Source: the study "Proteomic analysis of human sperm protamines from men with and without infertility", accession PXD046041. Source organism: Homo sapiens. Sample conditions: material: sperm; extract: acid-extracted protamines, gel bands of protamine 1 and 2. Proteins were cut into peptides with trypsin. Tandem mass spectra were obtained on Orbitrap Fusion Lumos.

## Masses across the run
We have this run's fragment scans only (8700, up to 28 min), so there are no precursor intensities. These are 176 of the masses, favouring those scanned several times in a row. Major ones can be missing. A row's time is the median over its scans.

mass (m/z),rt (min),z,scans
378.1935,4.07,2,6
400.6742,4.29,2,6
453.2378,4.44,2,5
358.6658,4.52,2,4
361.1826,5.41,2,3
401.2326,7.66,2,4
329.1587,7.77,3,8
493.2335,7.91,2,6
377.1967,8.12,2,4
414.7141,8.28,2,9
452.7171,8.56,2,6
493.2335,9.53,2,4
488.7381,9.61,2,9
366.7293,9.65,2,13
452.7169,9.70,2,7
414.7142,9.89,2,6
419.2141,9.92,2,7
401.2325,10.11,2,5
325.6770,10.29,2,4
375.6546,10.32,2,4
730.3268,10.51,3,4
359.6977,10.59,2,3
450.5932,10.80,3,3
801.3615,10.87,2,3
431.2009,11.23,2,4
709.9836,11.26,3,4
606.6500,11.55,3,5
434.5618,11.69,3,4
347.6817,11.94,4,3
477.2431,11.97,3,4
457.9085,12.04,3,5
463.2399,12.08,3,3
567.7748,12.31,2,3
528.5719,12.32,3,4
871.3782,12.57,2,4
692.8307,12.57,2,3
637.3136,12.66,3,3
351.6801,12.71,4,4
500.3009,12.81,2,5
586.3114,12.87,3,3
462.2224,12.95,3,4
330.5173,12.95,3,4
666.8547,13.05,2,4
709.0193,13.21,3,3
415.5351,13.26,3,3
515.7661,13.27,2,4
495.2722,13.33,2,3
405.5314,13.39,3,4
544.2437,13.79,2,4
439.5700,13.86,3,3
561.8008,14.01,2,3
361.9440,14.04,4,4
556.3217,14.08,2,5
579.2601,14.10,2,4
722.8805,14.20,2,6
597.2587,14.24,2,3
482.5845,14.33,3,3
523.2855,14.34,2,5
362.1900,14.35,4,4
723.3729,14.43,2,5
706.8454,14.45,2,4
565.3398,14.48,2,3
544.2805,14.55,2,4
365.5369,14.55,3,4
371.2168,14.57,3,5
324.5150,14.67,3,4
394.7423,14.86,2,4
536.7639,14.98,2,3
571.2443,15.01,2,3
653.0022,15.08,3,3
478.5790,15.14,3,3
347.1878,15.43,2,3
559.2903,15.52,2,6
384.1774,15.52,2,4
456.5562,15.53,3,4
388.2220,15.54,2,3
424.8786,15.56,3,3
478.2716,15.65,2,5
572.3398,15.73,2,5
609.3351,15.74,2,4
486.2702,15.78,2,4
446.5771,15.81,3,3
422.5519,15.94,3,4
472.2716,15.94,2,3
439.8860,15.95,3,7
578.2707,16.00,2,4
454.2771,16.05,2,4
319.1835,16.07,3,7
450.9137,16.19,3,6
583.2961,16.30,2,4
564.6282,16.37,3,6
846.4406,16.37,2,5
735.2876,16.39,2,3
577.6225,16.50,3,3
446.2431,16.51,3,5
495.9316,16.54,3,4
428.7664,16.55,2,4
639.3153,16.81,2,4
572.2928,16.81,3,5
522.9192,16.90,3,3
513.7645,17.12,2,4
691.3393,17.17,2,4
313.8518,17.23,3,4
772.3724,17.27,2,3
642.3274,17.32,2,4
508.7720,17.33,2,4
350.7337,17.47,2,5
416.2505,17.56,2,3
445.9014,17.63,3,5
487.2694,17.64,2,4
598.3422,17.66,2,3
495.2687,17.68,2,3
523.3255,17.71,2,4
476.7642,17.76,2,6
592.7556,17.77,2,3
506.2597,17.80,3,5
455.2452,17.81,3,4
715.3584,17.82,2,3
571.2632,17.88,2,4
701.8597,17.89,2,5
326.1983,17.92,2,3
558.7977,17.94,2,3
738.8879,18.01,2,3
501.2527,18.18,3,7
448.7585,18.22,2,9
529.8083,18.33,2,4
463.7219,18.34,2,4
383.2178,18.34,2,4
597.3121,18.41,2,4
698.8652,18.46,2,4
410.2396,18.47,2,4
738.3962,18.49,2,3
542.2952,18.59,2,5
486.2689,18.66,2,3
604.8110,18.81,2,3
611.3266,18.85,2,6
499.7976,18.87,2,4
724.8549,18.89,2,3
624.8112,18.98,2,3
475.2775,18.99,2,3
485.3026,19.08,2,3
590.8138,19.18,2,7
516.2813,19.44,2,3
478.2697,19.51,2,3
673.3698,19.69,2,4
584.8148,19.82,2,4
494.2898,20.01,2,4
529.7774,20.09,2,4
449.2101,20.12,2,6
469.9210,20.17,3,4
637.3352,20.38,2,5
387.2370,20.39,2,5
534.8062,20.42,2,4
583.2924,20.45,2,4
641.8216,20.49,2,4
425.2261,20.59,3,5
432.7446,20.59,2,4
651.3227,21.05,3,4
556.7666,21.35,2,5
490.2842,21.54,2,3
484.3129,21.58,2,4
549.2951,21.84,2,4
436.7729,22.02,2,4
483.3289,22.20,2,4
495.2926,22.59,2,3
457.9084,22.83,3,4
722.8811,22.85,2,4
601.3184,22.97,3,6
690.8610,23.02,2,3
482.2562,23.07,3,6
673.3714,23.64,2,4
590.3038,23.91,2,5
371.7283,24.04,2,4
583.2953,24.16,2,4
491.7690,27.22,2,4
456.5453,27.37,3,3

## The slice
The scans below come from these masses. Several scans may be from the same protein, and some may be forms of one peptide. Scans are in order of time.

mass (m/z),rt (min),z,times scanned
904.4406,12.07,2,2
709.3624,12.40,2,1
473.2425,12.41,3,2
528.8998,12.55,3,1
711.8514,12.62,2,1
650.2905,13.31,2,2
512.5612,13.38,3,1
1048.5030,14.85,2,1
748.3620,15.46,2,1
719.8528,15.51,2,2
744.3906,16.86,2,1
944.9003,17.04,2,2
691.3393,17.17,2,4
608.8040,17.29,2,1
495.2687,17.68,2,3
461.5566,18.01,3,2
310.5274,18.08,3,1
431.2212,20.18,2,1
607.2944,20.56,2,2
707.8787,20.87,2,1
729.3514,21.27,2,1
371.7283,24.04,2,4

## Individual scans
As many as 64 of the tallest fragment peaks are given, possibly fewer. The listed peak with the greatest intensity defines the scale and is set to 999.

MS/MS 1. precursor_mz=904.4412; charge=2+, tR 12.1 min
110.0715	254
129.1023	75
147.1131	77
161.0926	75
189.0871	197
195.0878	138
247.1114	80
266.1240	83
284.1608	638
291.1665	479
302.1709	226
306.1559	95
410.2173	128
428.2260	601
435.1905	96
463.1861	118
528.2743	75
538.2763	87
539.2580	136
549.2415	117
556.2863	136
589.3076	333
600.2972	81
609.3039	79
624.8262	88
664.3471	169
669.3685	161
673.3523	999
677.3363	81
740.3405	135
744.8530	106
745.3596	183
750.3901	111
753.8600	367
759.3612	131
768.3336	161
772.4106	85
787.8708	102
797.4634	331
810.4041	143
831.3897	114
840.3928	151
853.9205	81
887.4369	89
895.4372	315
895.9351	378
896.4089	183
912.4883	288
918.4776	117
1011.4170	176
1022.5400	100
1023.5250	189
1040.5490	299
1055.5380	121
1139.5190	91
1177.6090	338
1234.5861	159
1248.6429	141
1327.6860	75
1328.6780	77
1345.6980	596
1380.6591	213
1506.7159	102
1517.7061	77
Putative peptide: unassigned

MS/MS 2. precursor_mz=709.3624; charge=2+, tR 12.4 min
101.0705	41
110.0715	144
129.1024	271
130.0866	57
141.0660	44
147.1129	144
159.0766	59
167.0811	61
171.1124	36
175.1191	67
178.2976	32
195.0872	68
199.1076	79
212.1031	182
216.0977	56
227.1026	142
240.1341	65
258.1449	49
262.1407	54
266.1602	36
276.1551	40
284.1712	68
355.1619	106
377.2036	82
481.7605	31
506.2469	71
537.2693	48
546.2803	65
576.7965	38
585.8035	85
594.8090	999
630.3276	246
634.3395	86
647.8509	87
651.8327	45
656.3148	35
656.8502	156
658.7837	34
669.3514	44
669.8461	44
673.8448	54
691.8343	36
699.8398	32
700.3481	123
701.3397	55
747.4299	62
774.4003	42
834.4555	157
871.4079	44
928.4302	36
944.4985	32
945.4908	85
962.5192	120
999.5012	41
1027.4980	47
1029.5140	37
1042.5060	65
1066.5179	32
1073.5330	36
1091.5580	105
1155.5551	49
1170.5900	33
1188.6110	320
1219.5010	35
Putative peptide: ASAPEQSLKETEK (prob. 99%)
Protein: Sperm protein associated with the nucleus on the X chromosome N4 (SPANXN4, Q5MJ08)
Peaks accounted for: immonium Q (101.0705) | y1-H2O (129.1024) | y1-NH3 (130.0866) | b2-H2O (141.0660) | y1 (147.1129) | b2 (159.0766) | internal PE-CO (199.1076) | b3-H2O (212.1031) | internal QS (216.0977) | internal PE (227.1026) | y2-H2O (258.1449) | y2 (276.1551) | internal PEQ (355.1619) | y3 (377.2036) | y8++ (481.7605) | y4 (506.2469) | y9++ (546.2803) | y10-H2O++ (585.8035) | y10++ (594.8090) | y11++ (630.3276) | y5 (634.3395) | y12++ (673.8448) | y6 (747.4299) | y7 (834.4555) | y8-H2O (944.4985) | y8-NH3 (945.4908) | y8 (962.5192) | y9 (1091.5580) | y10-H2O (1170.5900) | y10 (1188.6110)

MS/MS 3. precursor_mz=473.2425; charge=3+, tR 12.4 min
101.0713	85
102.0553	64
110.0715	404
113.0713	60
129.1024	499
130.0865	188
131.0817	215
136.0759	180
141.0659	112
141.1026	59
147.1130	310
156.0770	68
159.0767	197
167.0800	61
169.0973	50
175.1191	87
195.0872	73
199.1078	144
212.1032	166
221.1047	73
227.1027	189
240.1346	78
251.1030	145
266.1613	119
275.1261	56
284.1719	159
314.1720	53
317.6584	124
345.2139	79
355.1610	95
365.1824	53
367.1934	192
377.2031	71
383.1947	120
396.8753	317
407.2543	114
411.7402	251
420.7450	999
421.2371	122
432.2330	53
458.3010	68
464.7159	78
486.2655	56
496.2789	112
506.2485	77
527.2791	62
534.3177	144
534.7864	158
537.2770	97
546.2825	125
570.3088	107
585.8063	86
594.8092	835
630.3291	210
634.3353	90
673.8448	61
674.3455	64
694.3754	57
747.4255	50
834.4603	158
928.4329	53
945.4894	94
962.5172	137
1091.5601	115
The same neutral mass as scan 2, in a different charge state and at about the same time. The peaks in common include that scan's y6, y7, y8, y9, y9++, y10++, y11++ and y12++.
Putative peptide: ASAPEQSLKETEK (prob. 99%)
Protein: Sperm protein associated with the nucleus on the X chromosome N4 (SPANXN4, Q5MJ08)
Peaks accounted for: immonium Q (101.0713) | immonium E (102.0553) | y1-H2O (129.1024) | y1-NH3 (130.0865) | a2 (131.0817) | b2-H2O (141.0659) | y1 (147.1130) | b2 (159.0767) | b3-H2O (212.1032) | internal PEQ (355.1610) | y3 (377.2031) | y10+++ (396.8753) | y4 (506.2485) | y9-H2O++ (537.2770) | y9++ (546.2825) | y10-H2O++ (585.8063) | y10++ (594.8092) | y11++ (630.3291) | y5 (634.3353) | y12++ (673.8448) | y12++ isotope (674.3455) | y6 (747.4255) | y7 (834.4603) | y8-NH3 (945.4894) | y8 (962.5172) | y9 (1091.5601)

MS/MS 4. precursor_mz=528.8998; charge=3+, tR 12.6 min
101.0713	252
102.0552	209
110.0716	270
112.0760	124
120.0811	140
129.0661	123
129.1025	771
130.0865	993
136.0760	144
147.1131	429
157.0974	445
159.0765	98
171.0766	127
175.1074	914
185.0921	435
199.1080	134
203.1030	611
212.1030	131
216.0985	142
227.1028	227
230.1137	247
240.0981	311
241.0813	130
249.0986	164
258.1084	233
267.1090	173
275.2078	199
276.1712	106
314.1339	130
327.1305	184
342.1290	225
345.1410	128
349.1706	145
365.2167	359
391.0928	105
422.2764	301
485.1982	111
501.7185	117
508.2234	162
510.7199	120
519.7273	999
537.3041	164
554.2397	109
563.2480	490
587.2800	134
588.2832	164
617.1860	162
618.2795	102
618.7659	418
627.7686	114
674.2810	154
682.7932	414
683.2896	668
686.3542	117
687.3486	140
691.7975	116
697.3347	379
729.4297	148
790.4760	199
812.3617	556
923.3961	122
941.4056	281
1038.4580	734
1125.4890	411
Putative peptide: TTQ(+0.98)QSPEDC(+57.02)DFKK (prob. 50%) / TTQQ(+0.98)SPEDC(+57.02)DFKK (prob. 45%)
Positional isomers that this scan does not fully resolve.
Protein: Cathelicidin antimicrobial peptide (CAMP, P49913)
Peaks accounted for, assuming the first: immonium Q (101.0713) | immonium E (102.0552) | immonium F (120.0811) | y1-H2O (129.1025) | y1-NH3 (130.0865) | y1 (147.1131) | a2 (175.1074) | b2-H2O (185.0921) | internal PE-CO (199.1080) | b2 (203.1030) | internal QS (216.0985) | internal PE (227.1028) | internal Q(+0.98)Q-CO (230.1137) | internal Q(+0.98)Q (258.1084) | y2 (275.2078) | internal FK (276.1712) | b3-H2O (314.1339) | internal Q(+0.98)QS-H2O (327.1305) | internal PED (342.1290) | internal Q(+0.98)QS (345.1410) | y5++ (349.1706) | internal DC(+57.02)D (391.0928) | y3 (422.2764) | y8++ (519.7273) | y4 (537.3041) | y9-H2O++ (554.2397) | y9++ (563.2480) | internal PEDC(+57.02)D (617.1860) | y10-NH3++ (618.7659) | y11-H2O++ (682.7932) | y11-NH3++ (683.2896) | y11++ (691.7975) | y5 (697.3347) | y6 (812.3617) | y7-H2O (923.3961) | y7 (941.4056) | y8 (1038.4580) | y9 (1125.4890)

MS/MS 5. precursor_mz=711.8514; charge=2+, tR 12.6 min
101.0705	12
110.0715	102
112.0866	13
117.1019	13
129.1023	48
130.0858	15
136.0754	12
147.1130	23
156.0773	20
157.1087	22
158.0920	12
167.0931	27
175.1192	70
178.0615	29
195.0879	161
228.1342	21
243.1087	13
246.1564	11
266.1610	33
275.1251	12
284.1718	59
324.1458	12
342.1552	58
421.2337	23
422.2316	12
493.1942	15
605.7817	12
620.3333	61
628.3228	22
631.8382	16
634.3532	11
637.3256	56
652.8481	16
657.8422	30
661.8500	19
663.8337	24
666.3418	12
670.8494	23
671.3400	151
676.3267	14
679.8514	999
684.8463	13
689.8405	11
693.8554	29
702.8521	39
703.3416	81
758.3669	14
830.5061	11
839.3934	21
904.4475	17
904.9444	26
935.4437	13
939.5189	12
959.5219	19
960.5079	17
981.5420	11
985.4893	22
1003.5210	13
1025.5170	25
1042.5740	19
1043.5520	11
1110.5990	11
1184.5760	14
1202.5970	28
Putative peptide: RC(+57.02)M(+15.99)GTVTLNQAR (prob. 90%)
Protein: Cathelicidin antimicrobial peptide (CAMP, P49913)
Peaks accounted for: immonium Q (101.0705) | immonium R-NH3 (112.0866) | y1-H2O (157.1087) | y1-NH3 (158.0920) | y1 (175.1192) | y2 (246.1564) | p-CH4SO++ (679.8514) | p-H2O++ (702.8521) | p-NH3++ (703.3416) | b7-CH4SO (758.3669) | b8 (935.4437) | y9 (959.5219) | b9-CH4SO (985.4893) | b11-CH4SO (1184.5760) | y11-CH4SO (1202.5970)

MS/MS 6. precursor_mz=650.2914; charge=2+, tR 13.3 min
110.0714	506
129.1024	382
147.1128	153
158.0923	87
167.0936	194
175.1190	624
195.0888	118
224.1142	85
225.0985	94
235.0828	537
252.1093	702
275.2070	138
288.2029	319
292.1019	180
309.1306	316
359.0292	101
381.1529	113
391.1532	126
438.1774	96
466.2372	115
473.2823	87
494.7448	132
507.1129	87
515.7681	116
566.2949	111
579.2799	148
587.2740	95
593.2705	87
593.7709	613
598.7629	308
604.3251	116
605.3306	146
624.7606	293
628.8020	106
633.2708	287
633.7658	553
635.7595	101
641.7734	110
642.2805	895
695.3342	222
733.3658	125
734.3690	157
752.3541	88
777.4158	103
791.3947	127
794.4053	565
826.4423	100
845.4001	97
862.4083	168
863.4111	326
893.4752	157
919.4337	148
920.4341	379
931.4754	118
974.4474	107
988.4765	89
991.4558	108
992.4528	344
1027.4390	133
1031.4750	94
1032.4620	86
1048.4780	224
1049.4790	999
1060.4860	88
Putative peptide: NHEE(+57.02)EMNALR (prob. 40%) / NHE(+57.02)EEMNALR (prob. 30%) / none of these (prob. 30%)
Positional isomers that this scan does not fully resolve.
Protein: Keratin, type I cytoskeletal 14 (KRT14, P02533) (or a close relative), a common contaminant, if the peptide is right
Peaks accounted for, assuming the first: immonium H (110.0714) | y1-NH3 (158.0923) | y1 (175.1190) | a2 (224.1142) | b2-NH3 (235.0828) | b2 (252.1093) | y2 (288.2029) | b3 (381.1529) | y4 (473.2823) | y9++ (593.2705) | y5 (604.3251) | p-NH3++ (641.7734) | y6 (733.3658) | y7 (919.4337) | y8 (1048.4780)

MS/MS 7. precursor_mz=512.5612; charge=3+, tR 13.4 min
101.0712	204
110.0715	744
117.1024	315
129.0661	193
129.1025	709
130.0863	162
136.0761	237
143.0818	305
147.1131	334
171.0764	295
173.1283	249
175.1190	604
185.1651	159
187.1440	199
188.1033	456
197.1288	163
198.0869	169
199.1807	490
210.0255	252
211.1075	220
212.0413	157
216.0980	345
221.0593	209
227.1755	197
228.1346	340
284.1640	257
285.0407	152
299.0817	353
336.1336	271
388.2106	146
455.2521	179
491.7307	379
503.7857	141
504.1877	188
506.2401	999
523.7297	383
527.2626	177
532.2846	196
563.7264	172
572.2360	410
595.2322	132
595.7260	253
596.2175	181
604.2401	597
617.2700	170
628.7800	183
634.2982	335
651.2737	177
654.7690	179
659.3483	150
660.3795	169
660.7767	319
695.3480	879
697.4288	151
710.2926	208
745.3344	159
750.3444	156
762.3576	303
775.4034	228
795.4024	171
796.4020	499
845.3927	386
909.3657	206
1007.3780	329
Putative peptide: not identified

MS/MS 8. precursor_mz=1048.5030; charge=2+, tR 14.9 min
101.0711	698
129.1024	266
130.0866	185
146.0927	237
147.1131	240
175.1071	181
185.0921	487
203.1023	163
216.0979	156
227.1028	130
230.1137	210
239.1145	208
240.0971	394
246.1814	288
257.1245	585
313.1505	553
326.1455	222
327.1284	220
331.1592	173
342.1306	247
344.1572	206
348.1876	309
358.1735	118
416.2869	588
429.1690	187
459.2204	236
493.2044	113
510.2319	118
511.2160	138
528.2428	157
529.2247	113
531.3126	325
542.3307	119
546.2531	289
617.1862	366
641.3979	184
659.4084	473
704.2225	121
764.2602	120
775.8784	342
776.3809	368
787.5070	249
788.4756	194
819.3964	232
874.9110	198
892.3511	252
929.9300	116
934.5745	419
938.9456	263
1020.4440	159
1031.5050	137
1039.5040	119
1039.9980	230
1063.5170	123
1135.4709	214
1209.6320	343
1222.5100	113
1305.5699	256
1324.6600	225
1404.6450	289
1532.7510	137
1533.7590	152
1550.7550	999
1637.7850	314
Putative peptide: TTQQSPEDC(+57.02)DFKKDGLVK (prob. 99%)
Protein: Cathelicidin antimicrobial peptide (CAMP, P49913)
Peaks accounted for: immonium Q (101.0711) | y1-H2O (129.1024) | y1-NH3 (130.0866) | y1 (147.1131) | a2 (175.1071) | b2-H2O (185.0921) | b2 (203.1023) | internal QS (216.0979) | internal PE (227.1028) | internal TQ (230.1137) | y2 (246.1814) | internal QQ (257.1245) | b3-H2O (313.1505) | internal QQS-H2O (326.1455) | b3 (331.1592) | internal PED (342.1306) | internal QQS (344.1572) | internal TQQ (358.1735) | y4 (416.2869) | b4 (459.2204) | b5-H2O (528.2428) | b5-NH3 (529.2247) | y5 (531.3126) | b5 (546.2531) | internal PEDC(+57.02)D (617.1862) | y6-H2O (641.3979) | y6 (659.4084) | internal PEDC(+57.02)DF (764.2602) | y13++ (775.8784) | y13++ isotope (776.3809) | y7 (787.5070) | y14++ (819.3964) | y15-NH3++ (874.9110) | y8 (934.5745) | y16-NH3++ (938.9456) | p-H2O++ (1039.5040) | p-NH3++ (1039.9980) | y10 (1209.6320) | y11 (1324.6600) | y13-H2O (1532.7510) | y13-H2O isotope (1533.7590) | y13 (1550.7550) | y14 (1637.7850)

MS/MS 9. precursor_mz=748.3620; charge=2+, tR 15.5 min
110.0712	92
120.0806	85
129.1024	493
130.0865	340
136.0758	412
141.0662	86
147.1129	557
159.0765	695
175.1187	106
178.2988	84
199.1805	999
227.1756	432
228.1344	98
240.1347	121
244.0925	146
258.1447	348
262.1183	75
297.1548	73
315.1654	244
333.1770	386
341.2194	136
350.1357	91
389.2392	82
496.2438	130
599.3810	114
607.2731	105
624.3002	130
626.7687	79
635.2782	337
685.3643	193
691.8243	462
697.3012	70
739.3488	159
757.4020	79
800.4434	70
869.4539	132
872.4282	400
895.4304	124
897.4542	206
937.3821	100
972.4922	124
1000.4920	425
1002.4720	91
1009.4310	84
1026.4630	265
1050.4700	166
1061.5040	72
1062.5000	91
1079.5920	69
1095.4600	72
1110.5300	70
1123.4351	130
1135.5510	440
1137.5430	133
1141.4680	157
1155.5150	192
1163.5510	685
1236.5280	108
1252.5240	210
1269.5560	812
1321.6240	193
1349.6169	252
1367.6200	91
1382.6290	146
Putative peptide: ILNEMRDQYE(+57.02)K (prob. 90%)
Protein: Keratin, type I cytoskeletal 14 (KRT14, P02533) (or a close relative), a common contaminant
Peaks accounted for: y1-H2O (129.1024) | y1-NH3 (130.0865) | immonium Y (136.0758) | y1 (147.1129) | a2 (199.1805) | b2 (227.1756) | internal LN (228.1344) | internal NE (244.0925) | y2-H2O (315.1654) | y2 (333.1770) | b3 (341.2194) | internal YE(+57.02) (350.1357) | y3 (496.2438) | y4-NH3 (607.2731) | y4 (624.3002) | y9-NH3++ (626.7687) | y9++ (635.2782) | y10++ (691.8243) | p-H2O++ (739.3488) | b6 (757.4020) | b7 (872.4282) | y6 (895.4304) | a8 (972.4922) | b8 (1000.4920) | y7-NH3 (1009.4310) | y7 (1026.4630) | a9 (1135.5510) | y8 (1155.5150) | b9 (1163.5510) | y9-NH3 (1252.5240) | y9 (1269.5560) | a10 (1321.6240) | b10 (1349.6169) | y10 (1382.6290)

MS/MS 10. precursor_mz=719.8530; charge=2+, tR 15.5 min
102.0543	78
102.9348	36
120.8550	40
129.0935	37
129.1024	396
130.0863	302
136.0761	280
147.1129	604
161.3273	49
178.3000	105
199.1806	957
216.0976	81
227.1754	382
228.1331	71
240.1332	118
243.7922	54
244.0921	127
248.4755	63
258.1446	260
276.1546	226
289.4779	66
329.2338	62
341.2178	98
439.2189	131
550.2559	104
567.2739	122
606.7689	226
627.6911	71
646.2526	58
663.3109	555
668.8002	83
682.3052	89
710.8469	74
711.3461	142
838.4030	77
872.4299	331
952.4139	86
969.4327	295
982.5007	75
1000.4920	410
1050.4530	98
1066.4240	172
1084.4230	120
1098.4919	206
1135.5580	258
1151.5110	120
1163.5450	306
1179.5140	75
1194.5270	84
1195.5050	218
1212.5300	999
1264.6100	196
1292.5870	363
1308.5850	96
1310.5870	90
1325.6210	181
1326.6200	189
Compared with scan 9, the neutral mass is about 57.02 Da lighter. Recurring here: scan 9's b2, b3, b7, b8, b9 and y1. Moved by the same mass: scan 9's b10 to 1292.5870, y2 to 276.1546, y3 to 439.2189, y4 to 567.2739, y6 to 838.4030.
Putative peptide: ILNEMRDQYEK (prob. 99%)
Protein: Keratin, type I cytoskeletal 14 (KRT14, P02533) (or a close relative), a common contaminant
Peaks accounted for: immonium E (102.0543) | y1-H2O (129.1024) | y1-NH3 (130.0863) | immonium Y (136.0761) | y1 (147.1129) | a2 (199.1806) | internal NE-CO (216.0976) | b2 (227.1754) | internal LN (228.1331) | internal NE (244.0921) | y2-H2O (258.1446) | y2 (276.1546) | b3 (341.2178) | y3 (439.2189) | y4-NH3 (550.2559) | y4 (567.2739) | y9++ (606.7689) | y10++ (663.3109) | y5 (682.3052) | p-H2O++ (710.8469) | p-NH3++ (711.3461) | y6 (838.4030) | b7 (872.4299) | y7-NH3 (952.4139) | y7 (969.4327) | b8 (1000.4920) | y8 (1098.4919) | a9 (1135.5580) | b9 (1163.5450) | y9-H2O (1194.5270) | y9-NH3 (1195.5050) | y9 (1212.5300) | b10 (1292.5870) | y10-NH3 (1308.5850) | y10 (1325.6210) | y10 isotope (1326.6200)

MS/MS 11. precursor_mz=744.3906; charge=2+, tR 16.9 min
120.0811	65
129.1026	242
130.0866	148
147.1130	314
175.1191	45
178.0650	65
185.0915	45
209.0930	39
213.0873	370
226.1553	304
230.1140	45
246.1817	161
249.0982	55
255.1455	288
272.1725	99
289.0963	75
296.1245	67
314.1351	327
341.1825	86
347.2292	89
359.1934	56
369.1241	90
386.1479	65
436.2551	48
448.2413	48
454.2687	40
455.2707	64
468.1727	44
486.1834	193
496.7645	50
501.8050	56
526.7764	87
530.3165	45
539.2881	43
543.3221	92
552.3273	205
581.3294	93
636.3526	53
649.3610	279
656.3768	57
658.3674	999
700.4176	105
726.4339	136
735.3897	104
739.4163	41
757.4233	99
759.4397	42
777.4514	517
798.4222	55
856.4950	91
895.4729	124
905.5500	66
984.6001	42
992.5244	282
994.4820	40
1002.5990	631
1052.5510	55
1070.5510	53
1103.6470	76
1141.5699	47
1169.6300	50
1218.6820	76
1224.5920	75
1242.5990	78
Putative peptide: GDPDTPKPVSFTVK (prob. 99%)
Protein: Cathelicidin antimicrobial peptide (CAMP, P49913)
Peaks accounted for: immonium F (120.0811) | y1-H2O (129.1026) | y1-NH3 (130.0866) | y1 (147.1130) | internal DP-CO (185.0915) | internal DP (213.0873) | internal PK (226.1553) | y2 (246.1817) | internal PDT-H2O (296.1245) | internal PDT (314.1351) | y3 (347.2292) | b5-H2O (468.1727) | b5 (486.1834) | y9++ (501.8050) | y10-H2O++ (543.3221) | y10++ (552.3273) | y5 (581.3294) | y12-H2O++ (649.3610) | internal PKPVSF (656.3768) | y12++ (658.3674) | p-H2O++ (735.3897) | y7-H2O (759.4397) | y7 (777.4514) | y8 (905.5500) | b10 (994.4820) | y9 (1002.5990) | y10 (1103.6470) | y11 (1218.6820) | b12-H2O (1224.5920) | b12 (1242.5990)

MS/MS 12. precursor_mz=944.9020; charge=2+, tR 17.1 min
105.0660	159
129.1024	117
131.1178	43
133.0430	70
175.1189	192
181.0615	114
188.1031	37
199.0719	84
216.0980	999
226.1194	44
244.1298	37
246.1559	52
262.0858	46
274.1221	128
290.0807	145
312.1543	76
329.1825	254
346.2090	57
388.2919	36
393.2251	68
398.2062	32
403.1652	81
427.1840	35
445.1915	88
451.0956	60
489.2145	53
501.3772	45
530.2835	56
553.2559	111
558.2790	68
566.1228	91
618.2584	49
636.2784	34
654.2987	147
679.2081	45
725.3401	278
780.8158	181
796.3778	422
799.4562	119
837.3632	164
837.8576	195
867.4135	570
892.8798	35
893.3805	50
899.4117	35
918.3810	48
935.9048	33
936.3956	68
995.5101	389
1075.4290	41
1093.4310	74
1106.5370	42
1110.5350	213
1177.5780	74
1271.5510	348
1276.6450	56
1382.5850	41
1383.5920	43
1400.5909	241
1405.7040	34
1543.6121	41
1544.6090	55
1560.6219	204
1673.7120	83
Putative peptide: none found

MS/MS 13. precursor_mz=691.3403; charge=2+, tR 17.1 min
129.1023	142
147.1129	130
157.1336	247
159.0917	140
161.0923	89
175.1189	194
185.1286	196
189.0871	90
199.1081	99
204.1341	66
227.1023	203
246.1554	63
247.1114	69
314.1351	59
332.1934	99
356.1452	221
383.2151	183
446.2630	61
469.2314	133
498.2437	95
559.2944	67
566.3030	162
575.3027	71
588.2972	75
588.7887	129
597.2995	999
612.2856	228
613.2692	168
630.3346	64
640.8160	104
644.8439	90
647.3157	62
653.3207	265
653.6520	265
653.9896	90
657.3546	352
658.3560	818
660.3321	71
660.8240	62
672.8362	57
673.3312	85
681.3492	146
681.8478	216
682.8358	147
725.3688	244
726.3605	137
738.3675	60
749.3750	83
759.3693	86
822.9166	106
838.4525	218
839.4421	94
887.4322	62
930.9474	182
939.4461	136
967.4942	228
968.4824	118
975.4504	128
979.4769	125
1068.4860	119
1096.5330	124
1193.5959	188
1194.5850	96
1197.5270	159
Putative peptide: TSPEELLNDHAR (prob. 99%)
Protein: Sperm protein associated with the nucleus on the X chromosome B1 (SPANXB1, Q9NS25) (or a close relative)
Peaks accounted for: a2 (161.0923) | y1 (175.1189) | b2 (189.0871) | y2 (246.1554) | internal SPE (314.1351) | internal PEE (356.1452) | y3 (383.2151) | internal PEEL (469.2314) | y4 (498.2437) | y10-H2O++ (588.2972) | y10-NH3++ (588.7887) | y10++ (597.2995) | y5 (612.2856) | y11++ (640.8160) | y6 (725.3688) | y7 (838.4525) | y8 (967.4942) | y9 (1096.5330) | y10 (1193.5959)
Probably co-isolated: ALEESNYELEGK, 2+, precursor 691.32. Ions: y1 (147.1129) | b2 (185.1286) | y2 (204.1341) | y4 (446.2630) | y5 (575.3027) | y6 (738.3675) | y8 (939.4461) | y9 (1068.4860) | y10 (1197.5270)

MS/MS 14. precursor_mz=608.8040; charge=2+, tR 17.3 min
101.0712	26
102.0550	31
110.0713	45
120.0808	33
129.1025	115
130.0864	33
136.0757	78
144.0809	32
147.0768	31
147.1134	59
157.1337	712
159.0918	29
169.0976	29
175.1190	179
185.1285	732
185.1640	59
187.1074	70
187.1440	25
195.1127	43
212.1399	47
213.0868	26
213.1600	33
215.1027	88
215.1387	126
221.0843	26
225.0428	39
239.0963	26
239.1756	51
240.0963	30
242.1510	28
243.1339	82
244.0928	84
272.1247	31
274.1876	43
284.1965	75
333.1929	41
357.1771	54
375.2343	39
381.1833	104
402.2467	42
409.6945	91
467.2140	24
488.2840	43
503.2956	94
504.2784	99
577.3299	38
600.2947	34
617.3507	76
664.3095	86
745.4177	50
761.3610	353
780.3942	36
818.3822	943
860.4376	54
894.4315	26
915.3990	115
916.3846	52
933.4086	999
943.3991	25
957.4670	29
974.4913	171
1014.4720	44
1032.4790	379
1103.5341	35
Putative peptide: ALVDGPC(+57.02)TQ(+0.98)VR (prob. 70%) / none of these (prob. 30%)
Protein: Large ribosomal subunit protein eL14 (RPL14, P50914), if the peptide is right
Peaks accounted for: a2 (157.1337) | y1 (175.1190) | b2 (185.1285) | internal LV-CO (185.1640) | internal VD-CO (187.1074) | internal LV (213.1600) | internal VD (215.1027) | internal VDG (272.1247) | y2 (274.1876) | b3 (284.1965) | y6++ (381.1833) | y7++ (409.6945) | y4 (504.2784) | p-NH3++ (600.2947) | y5 (664.3095) | y6 (761.3610) | y7 (818.3822) | y8-H2O (915.3990) | y8-NH3 (916.3846) | y8 (933.4086) | y9-H2O (1014.4720) | y9 (1032.4790)

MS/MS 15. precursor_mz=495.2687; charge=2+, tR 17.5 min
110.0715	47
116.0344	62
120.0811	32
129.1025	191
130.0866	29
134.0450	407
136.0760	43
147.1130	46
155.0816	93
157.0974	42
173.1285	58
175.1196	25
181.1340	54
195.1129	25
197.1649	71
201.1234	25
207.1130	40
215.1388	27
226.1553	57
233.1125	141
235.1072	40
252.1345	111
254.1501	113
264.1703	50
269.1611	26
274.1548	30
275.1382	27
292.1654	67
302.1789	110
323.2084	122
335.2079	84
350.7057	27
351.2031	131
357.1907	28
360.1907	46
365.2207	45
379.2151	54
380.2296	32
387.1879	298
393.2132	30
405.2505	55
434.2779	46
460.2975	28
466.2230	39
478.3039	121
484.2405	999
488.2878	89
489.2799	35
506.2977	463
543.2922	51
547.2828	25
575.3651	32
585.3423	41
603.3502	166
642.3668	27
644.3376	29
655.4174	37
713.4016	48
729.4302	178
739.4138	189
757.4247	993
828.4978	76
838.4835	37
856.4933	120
Putative peptide: KYTLPPGVD (prob. 99%)
Protein: Heat shock protein beta-1 (HSPB1, P04792)
Peaks accounted for: y1-H2O (116.0344) | internal GV-CO (129.1025) | y1 (134.0450) | immonium Y (136.0760) | internal PG (155.0816) | internal GV (157.0974) | internal PP (195.1129) | internal TL (215.1388) | y2 (233.1125) | internal PPG (252.1345) | internal PGV (254.1501) | a2 (264.1703) | b2-H2O (274.1548) | b2-NH3 (275.1382) | b2 (292.1654) | b5++ (302.1789) | b6++ (350.7057) | internal PPGV (351.2031) | a3 (365.2207) | b7++ (379.2151) | y4 (387.1879) | b3 (393.2132) | a4 (478.3039) | y5 (484.2405) | b4-H2O (488.2878) | b4 (506.2977) | b5-H2O (585.3423) | b5 (603.3502) | a7 (729.4302) | b7-H2O (739.4138) | b7 (757.4247) | a8 (828.4978) | b8-H2O (838.4835) | b8 (856.4933)

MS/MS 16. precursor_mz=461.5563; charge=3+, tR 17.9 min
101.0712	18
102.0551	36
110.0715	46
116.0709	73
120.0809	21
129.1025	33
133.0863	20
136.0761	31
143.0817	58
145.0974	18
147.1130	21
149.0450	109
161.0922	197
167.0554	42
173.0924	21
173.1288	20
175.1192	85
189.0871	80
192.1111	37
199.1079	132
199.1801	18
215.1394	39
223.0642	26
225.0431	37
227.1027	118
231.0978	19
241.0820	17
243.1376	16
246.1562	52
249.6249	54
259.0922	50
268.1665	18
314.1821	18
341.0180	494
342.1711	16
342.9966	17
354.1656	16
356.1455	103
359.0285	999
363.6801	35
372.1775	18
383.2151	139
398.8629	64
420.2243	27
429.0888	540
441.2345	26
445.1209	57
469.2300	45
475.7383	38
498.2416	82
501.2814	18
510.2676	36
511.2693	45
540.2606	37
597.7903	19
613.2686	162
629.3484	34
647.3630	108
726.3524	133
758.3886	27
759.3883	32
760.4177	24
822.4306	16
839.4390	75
Against scan 13, the neutral mass is about 0.98 Da heavier. Shared peaks include that scan's b2, y1, y2, y3 and y4. Moved by the same mass, divided by the ion's charge: scan 13's y5 to 613.2686, y6 to 726.3524, y7 to 839.4390, y10++ to 597.7903.
Putative peptide: TSPEELLN(+0.98)DHAR (prob. 99%)
Protein: Sperm protein associated with the nucleus on the X chromosome B1 (SPANXB1, Q9NS25) (or a close relative)
Peaks accounted for: immonium E (102.0551) | immonium H (110.0715) | a2 (161.0922) | y1 (175.1192) | b2 (189.0871) | y3++ (192.1111) | y2 (246.1562) | y4++ (249.6249) | internal EEL-H2O (354.1656) | internal PEE (356.1455) | y6++ (363.6801) | internal EEL (372.1775) | y3 (383.2151) | y10+++ (398.8629) | y7++ (420.2243) | internal PEEL (469.2300) | y8-H2O++ (475.7383) | y4 (498.2416) | y9-H2O++ (540.2606) | y10++ (597.7903) | y5 (613.2686) | y6 (726.3524) | y7 (839.4390)

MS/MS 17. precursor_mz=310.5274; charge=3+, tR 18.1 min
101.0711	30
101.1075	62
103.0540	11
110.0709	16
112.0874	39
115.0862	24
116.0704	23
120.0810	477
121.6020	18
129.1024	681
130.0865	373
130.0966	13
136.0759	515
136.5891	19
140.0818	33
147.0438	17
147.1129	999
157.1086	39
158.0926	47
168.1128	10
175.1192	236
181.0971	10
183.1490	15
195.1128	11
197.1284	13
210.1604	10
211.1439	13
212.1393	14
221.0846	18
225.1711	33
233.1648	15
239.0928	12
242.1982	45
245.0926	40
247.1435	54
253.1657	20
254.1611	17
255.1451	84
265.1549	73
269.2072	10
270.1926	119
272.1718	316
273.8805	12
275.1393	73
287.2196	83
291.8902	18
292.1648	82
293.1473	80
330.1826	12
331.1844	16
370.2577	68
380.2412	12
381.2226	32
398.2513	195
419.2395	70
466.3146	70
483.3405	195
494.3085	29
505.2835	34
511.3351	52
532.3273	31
Putative peptide: RLQLFPR (prob. 99%)
Protein: Keratinocyte proline-rich protein (KPRP, Q5T749) (or a close relative), a common contaminant
Peaks accounted for: immonium Q (101.0711) | immonium R-NH3 (112.0874) | immonium F (120.0810) | y2++ (136.5891) | y1-H2O (157.1086) | y1-NH3 (158.0926) | y1 (175.1192) | a2 (242.1982) | b2-NH3 (253.1657) | y2-H2O (254.1611) | y2-NH3 (255.1451) | b2 (270.1926) | y2 (272.1718) | a3 (370.2577) | b3-H2O (380.2412) | b3-NH3 (381.2226) | b3 (398.2513) | y3 (419.2395) | a4 (483.3405) | b4-NH3 (494.3085) | b4 (511.3351) | y4 (532.3273)

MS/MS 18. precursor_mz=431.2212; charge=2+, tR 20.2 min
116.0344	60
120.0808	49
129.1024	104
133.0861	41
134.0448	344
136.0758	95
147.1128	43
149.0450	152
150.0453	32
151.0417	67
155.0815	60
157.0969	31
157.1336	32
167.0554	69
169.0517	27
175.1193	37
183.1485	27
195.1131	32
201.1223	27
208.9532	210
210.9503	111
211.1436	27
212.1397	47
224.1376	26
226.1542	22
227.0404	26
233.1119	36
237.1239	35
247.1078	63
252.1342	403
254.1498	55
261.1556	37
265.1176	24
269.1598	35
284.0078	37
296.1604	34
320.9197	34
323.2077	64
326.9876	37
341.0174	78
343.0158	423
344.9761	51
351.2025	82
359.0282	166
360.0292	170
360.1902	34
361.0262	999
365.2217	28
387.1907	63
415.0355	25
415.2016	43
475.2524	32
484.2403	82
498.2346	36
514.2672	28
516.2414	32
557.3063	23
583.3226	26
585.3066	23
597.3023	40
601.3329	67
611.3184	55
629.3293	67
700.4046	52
Relative to scan 15, the neutral mass is about 128.10 Da lighter. Recurring here: that scan's y1, y2, y4 and y5. Shifted by that mass: that scan's b3 to 265.1176 (b2 here), b5 to 475.2524 (b4 here), b7 to 629.3293 (b6 here).
Putative peptide: YTLPPGVD (prob. 95%)
Protein: Heat shock protein beta-1 (HSPB1, P04792)
Peaks accounted for: y1-H2O (116.0344) | y1 (134.0448) | immonium Y (136.0758) | y2 (233.1119) | a2 (237.1239) | b2-H2O (247.1078) | b2 (265.1176) | b3-H2O (360.1902) | y4 (387.1907) | b4 (475.2524) | y5 (484.2403) | a6 (601.3329) | b6-H2O (611.3184) | b6 (629.3293)

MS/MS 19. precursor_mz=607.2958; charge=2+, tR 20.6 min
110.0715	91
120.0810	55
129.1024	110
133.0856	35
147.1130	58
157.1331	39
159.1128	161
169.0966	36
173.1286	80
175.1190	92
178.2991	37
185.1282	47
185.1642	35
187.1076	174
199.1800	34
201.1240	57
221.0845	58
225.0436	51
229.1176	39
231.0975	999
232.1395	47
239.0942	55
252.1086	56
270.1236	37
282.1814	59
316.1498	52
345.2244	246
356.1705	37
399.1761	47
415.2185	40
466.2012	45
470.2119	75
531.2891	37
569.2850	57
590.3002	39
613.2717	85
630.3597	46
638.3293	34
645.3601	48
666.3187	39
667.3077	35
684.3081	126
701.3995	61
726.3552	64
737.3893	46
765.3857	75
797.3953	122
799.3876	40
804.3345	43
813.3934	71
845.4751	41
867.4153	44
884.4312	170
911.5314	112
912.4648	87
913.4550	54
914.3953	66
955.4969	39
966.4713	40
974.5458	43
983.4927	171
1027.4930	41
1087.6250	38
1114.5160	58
Putative peptide: VSLDVNHFAPD (prob. 99%)
Protein: Heat shock protein beta-1 (HSPB1, P04792)
Peaks accounted for: immonium H (110.0715) | immonium F (120.0810) | a2 (159.1128) | b2-H2O (169.0966) | internal SL-CO (173.1286) | b2 (187.1076) | internal SL (201.1240) | internal LD (229.1176) | y2 (231.0975) | internal NH (252.1086) | b3-H2O (282.1814) | internal SLD (316.1498) | internal HFA (356.1705) | internal NHF (399.1761) | b4 (415.2185) | internal DVNH (466.2012) | internal NHFA (470.2119) | a7 (737.3893) | b7 (765.3857) | b8 (912.4648) | y8 (914.3953) | a9 (955.4969) | b9-NH3 (966.4713) | b9 (983.4927) | y9 (1027.4930) | y10 (1114.5160)

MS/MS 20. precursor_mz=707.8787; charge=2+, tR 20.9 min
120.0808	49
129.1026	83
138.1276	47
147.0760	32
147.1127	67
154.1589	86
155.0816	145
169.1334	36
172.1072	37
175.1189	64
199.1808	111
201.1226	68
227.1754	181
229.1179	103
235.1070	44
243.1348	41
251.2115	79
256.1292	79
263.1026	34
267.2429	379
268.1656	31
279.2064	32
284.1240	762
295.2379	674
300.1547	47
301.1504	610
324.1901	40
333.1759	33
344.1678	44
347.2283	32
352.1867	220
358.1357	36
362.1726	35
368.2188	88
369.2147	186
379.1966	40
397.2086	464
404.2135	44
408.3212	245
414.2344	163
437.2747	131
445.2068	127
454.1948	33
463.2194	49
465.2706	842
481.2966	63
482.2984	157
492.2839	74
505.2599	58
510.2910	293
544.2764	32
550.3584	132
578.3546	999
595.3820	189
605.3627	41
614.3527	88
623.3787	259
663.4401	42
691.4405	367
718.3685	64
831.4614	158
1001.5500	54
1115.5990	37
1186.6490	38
Putative peptide: IDANGILNVTAADK (prob. 90%)
Protein: Heat shock-related 70 kDa protein 2 (HSPA2, P54652)
Peaks accounted for: y1-H2O (129.1026) | y1 (147.1127) | a2 (201.1226) | b2 (229.1179) | b3 (300.1547) | y3 (333.1759) | y4 (404.2135) | b5-NH3 (454.1948) | y10-H2O++ (492.2839) | y5 (505.2599) | y7 (718.3685) | y8 (831.4614) | y10 (1001.5500) | y11 (1115.5990) | y12 (1186.6490)

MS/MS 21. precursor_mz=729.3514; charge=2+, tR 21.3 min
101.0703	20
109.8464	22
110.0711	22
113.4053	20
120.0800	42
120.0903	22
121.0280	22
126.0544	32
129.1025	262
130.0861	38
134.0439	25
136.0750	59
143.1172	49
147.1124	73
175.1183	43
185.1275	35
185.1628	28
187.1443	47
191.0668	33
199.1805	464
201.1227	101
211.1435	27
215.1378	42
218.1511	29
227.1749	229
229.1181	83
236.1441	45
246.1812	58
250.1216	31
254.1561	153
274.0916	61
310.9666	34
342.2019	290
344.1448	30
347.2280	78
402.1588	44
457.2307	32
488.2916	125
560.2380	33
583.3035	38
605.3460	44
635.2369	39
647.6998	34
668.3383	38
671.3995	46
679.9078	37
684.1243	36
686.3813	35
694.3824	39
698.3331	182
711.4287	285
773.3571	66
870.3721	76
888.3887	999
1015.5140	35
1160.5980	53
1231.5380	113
Putative peptide: LLDLDPRPTMDGD (prob. 98%)
Protein: Cathelicidin antimicrobial peptide (CAMP, P49913)
Peaks accounted for: y1 (134.0439) | y2 (191.0668) | a2 (199.1805) | internal LD-CO (201.1227) | b2 (227.1749) | internal LD (229.1181) | b3 (342.2019) | internal DLD (344.1448) | internal LDLD (457.2307) | internal PRPTM (583.3035) | y6 (635.2369) | internal PRPTMD (698.3331) | y8-H2O (870.3721) | y8 (888.3887) | y11 (1231.5380)

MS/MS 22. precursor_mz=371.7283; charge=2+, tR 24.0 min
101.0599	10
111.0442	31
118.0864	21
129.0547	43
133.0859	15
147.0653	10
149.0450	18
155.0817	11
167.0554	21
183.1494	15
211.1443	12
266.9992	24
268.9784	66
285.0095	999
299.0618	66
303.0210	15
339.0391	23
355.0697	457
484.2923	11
Putative peptide: GPFPIIV (prob. 90%)
Protein: Beta-casein (CSN2, P02666, Bos taurus), a common contaminant
Peaks accounted for: y1 (118.0864) | b2 (155.0817)

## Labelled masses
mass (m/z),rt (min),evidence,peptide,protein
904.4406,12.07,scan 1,no label,-
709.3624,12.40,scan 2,ASAPEQSLKETEK,SPANXN4
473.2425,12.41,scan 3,ASAPEQSLKETEK,SPANXN4
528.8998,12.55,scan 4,TTQ(+0.98)QSPEDC(+57.02)DFKK (site uncertain),CAMP
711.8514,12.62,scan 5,RC(+57.02)M(+15.99)GTVTLNQAR,CAMP
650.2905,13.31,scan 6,NHEE(+57.02)EMNALR (only a guess),"KRT14 (or a close relative), a contaminant, if the peptide is right"
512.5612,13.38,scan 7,no label,-
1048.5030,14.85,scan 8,TTQQSPEDC(+57.02)DFKKDGLVK,CAMP
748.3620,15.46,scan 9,ILNEMRDQYE(+57.02)K,"KRT14 (or a close relative), a contaminant"
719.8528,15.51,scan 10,ILNEMRDQYEK,"KRT14 (or a close relative), a contaminant"
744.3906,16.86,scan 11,GDPDTPKPVSFTVK,CAMP
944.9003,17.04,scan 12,no label,-
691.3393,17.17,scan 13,TSPEELLNDHAR,SPANXB1 (or a close relative)
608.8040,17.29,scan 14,ALVDGPC(+57.02)TQ(+0.98)VR (uncertain),"RPL14, if the peptide is right"
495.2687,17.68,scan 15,KYTLPPGVD,HSPB1
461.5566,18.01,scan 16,TSPEELLN(+0.98)DHAR,SPANXB1 (or a close relative)
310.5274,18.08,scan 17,RLQLFPR,"KPRP (or a close relative), a contaminant"
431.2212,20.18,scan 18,YTLPPGVD,HSPB1
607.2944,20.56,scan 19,VSLDVNHFAPD,HSPB1
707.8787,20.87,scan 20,IDANGILNVTAADK,HSPA2
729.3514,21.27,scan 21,LLDLDPRPTMDGD,CAMP
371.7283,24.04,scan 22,GPFPIIV,"CSN2 of Bos taurus, a contaminant"

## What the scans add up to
- Scans 4, 5, 8, 11 and 21: 5 peptides of Cathelicidin antimicrobial peptide (CAMP, P49913). These scans cover residues 58-82 and 89-118 of its 170 residues.
- Scans 15, 18 and 19: 3 peptides of Heat shock protein beta-1 (HSPB1, P04792). These scans cover residues 97-107 and 141-149 of its 205 residues.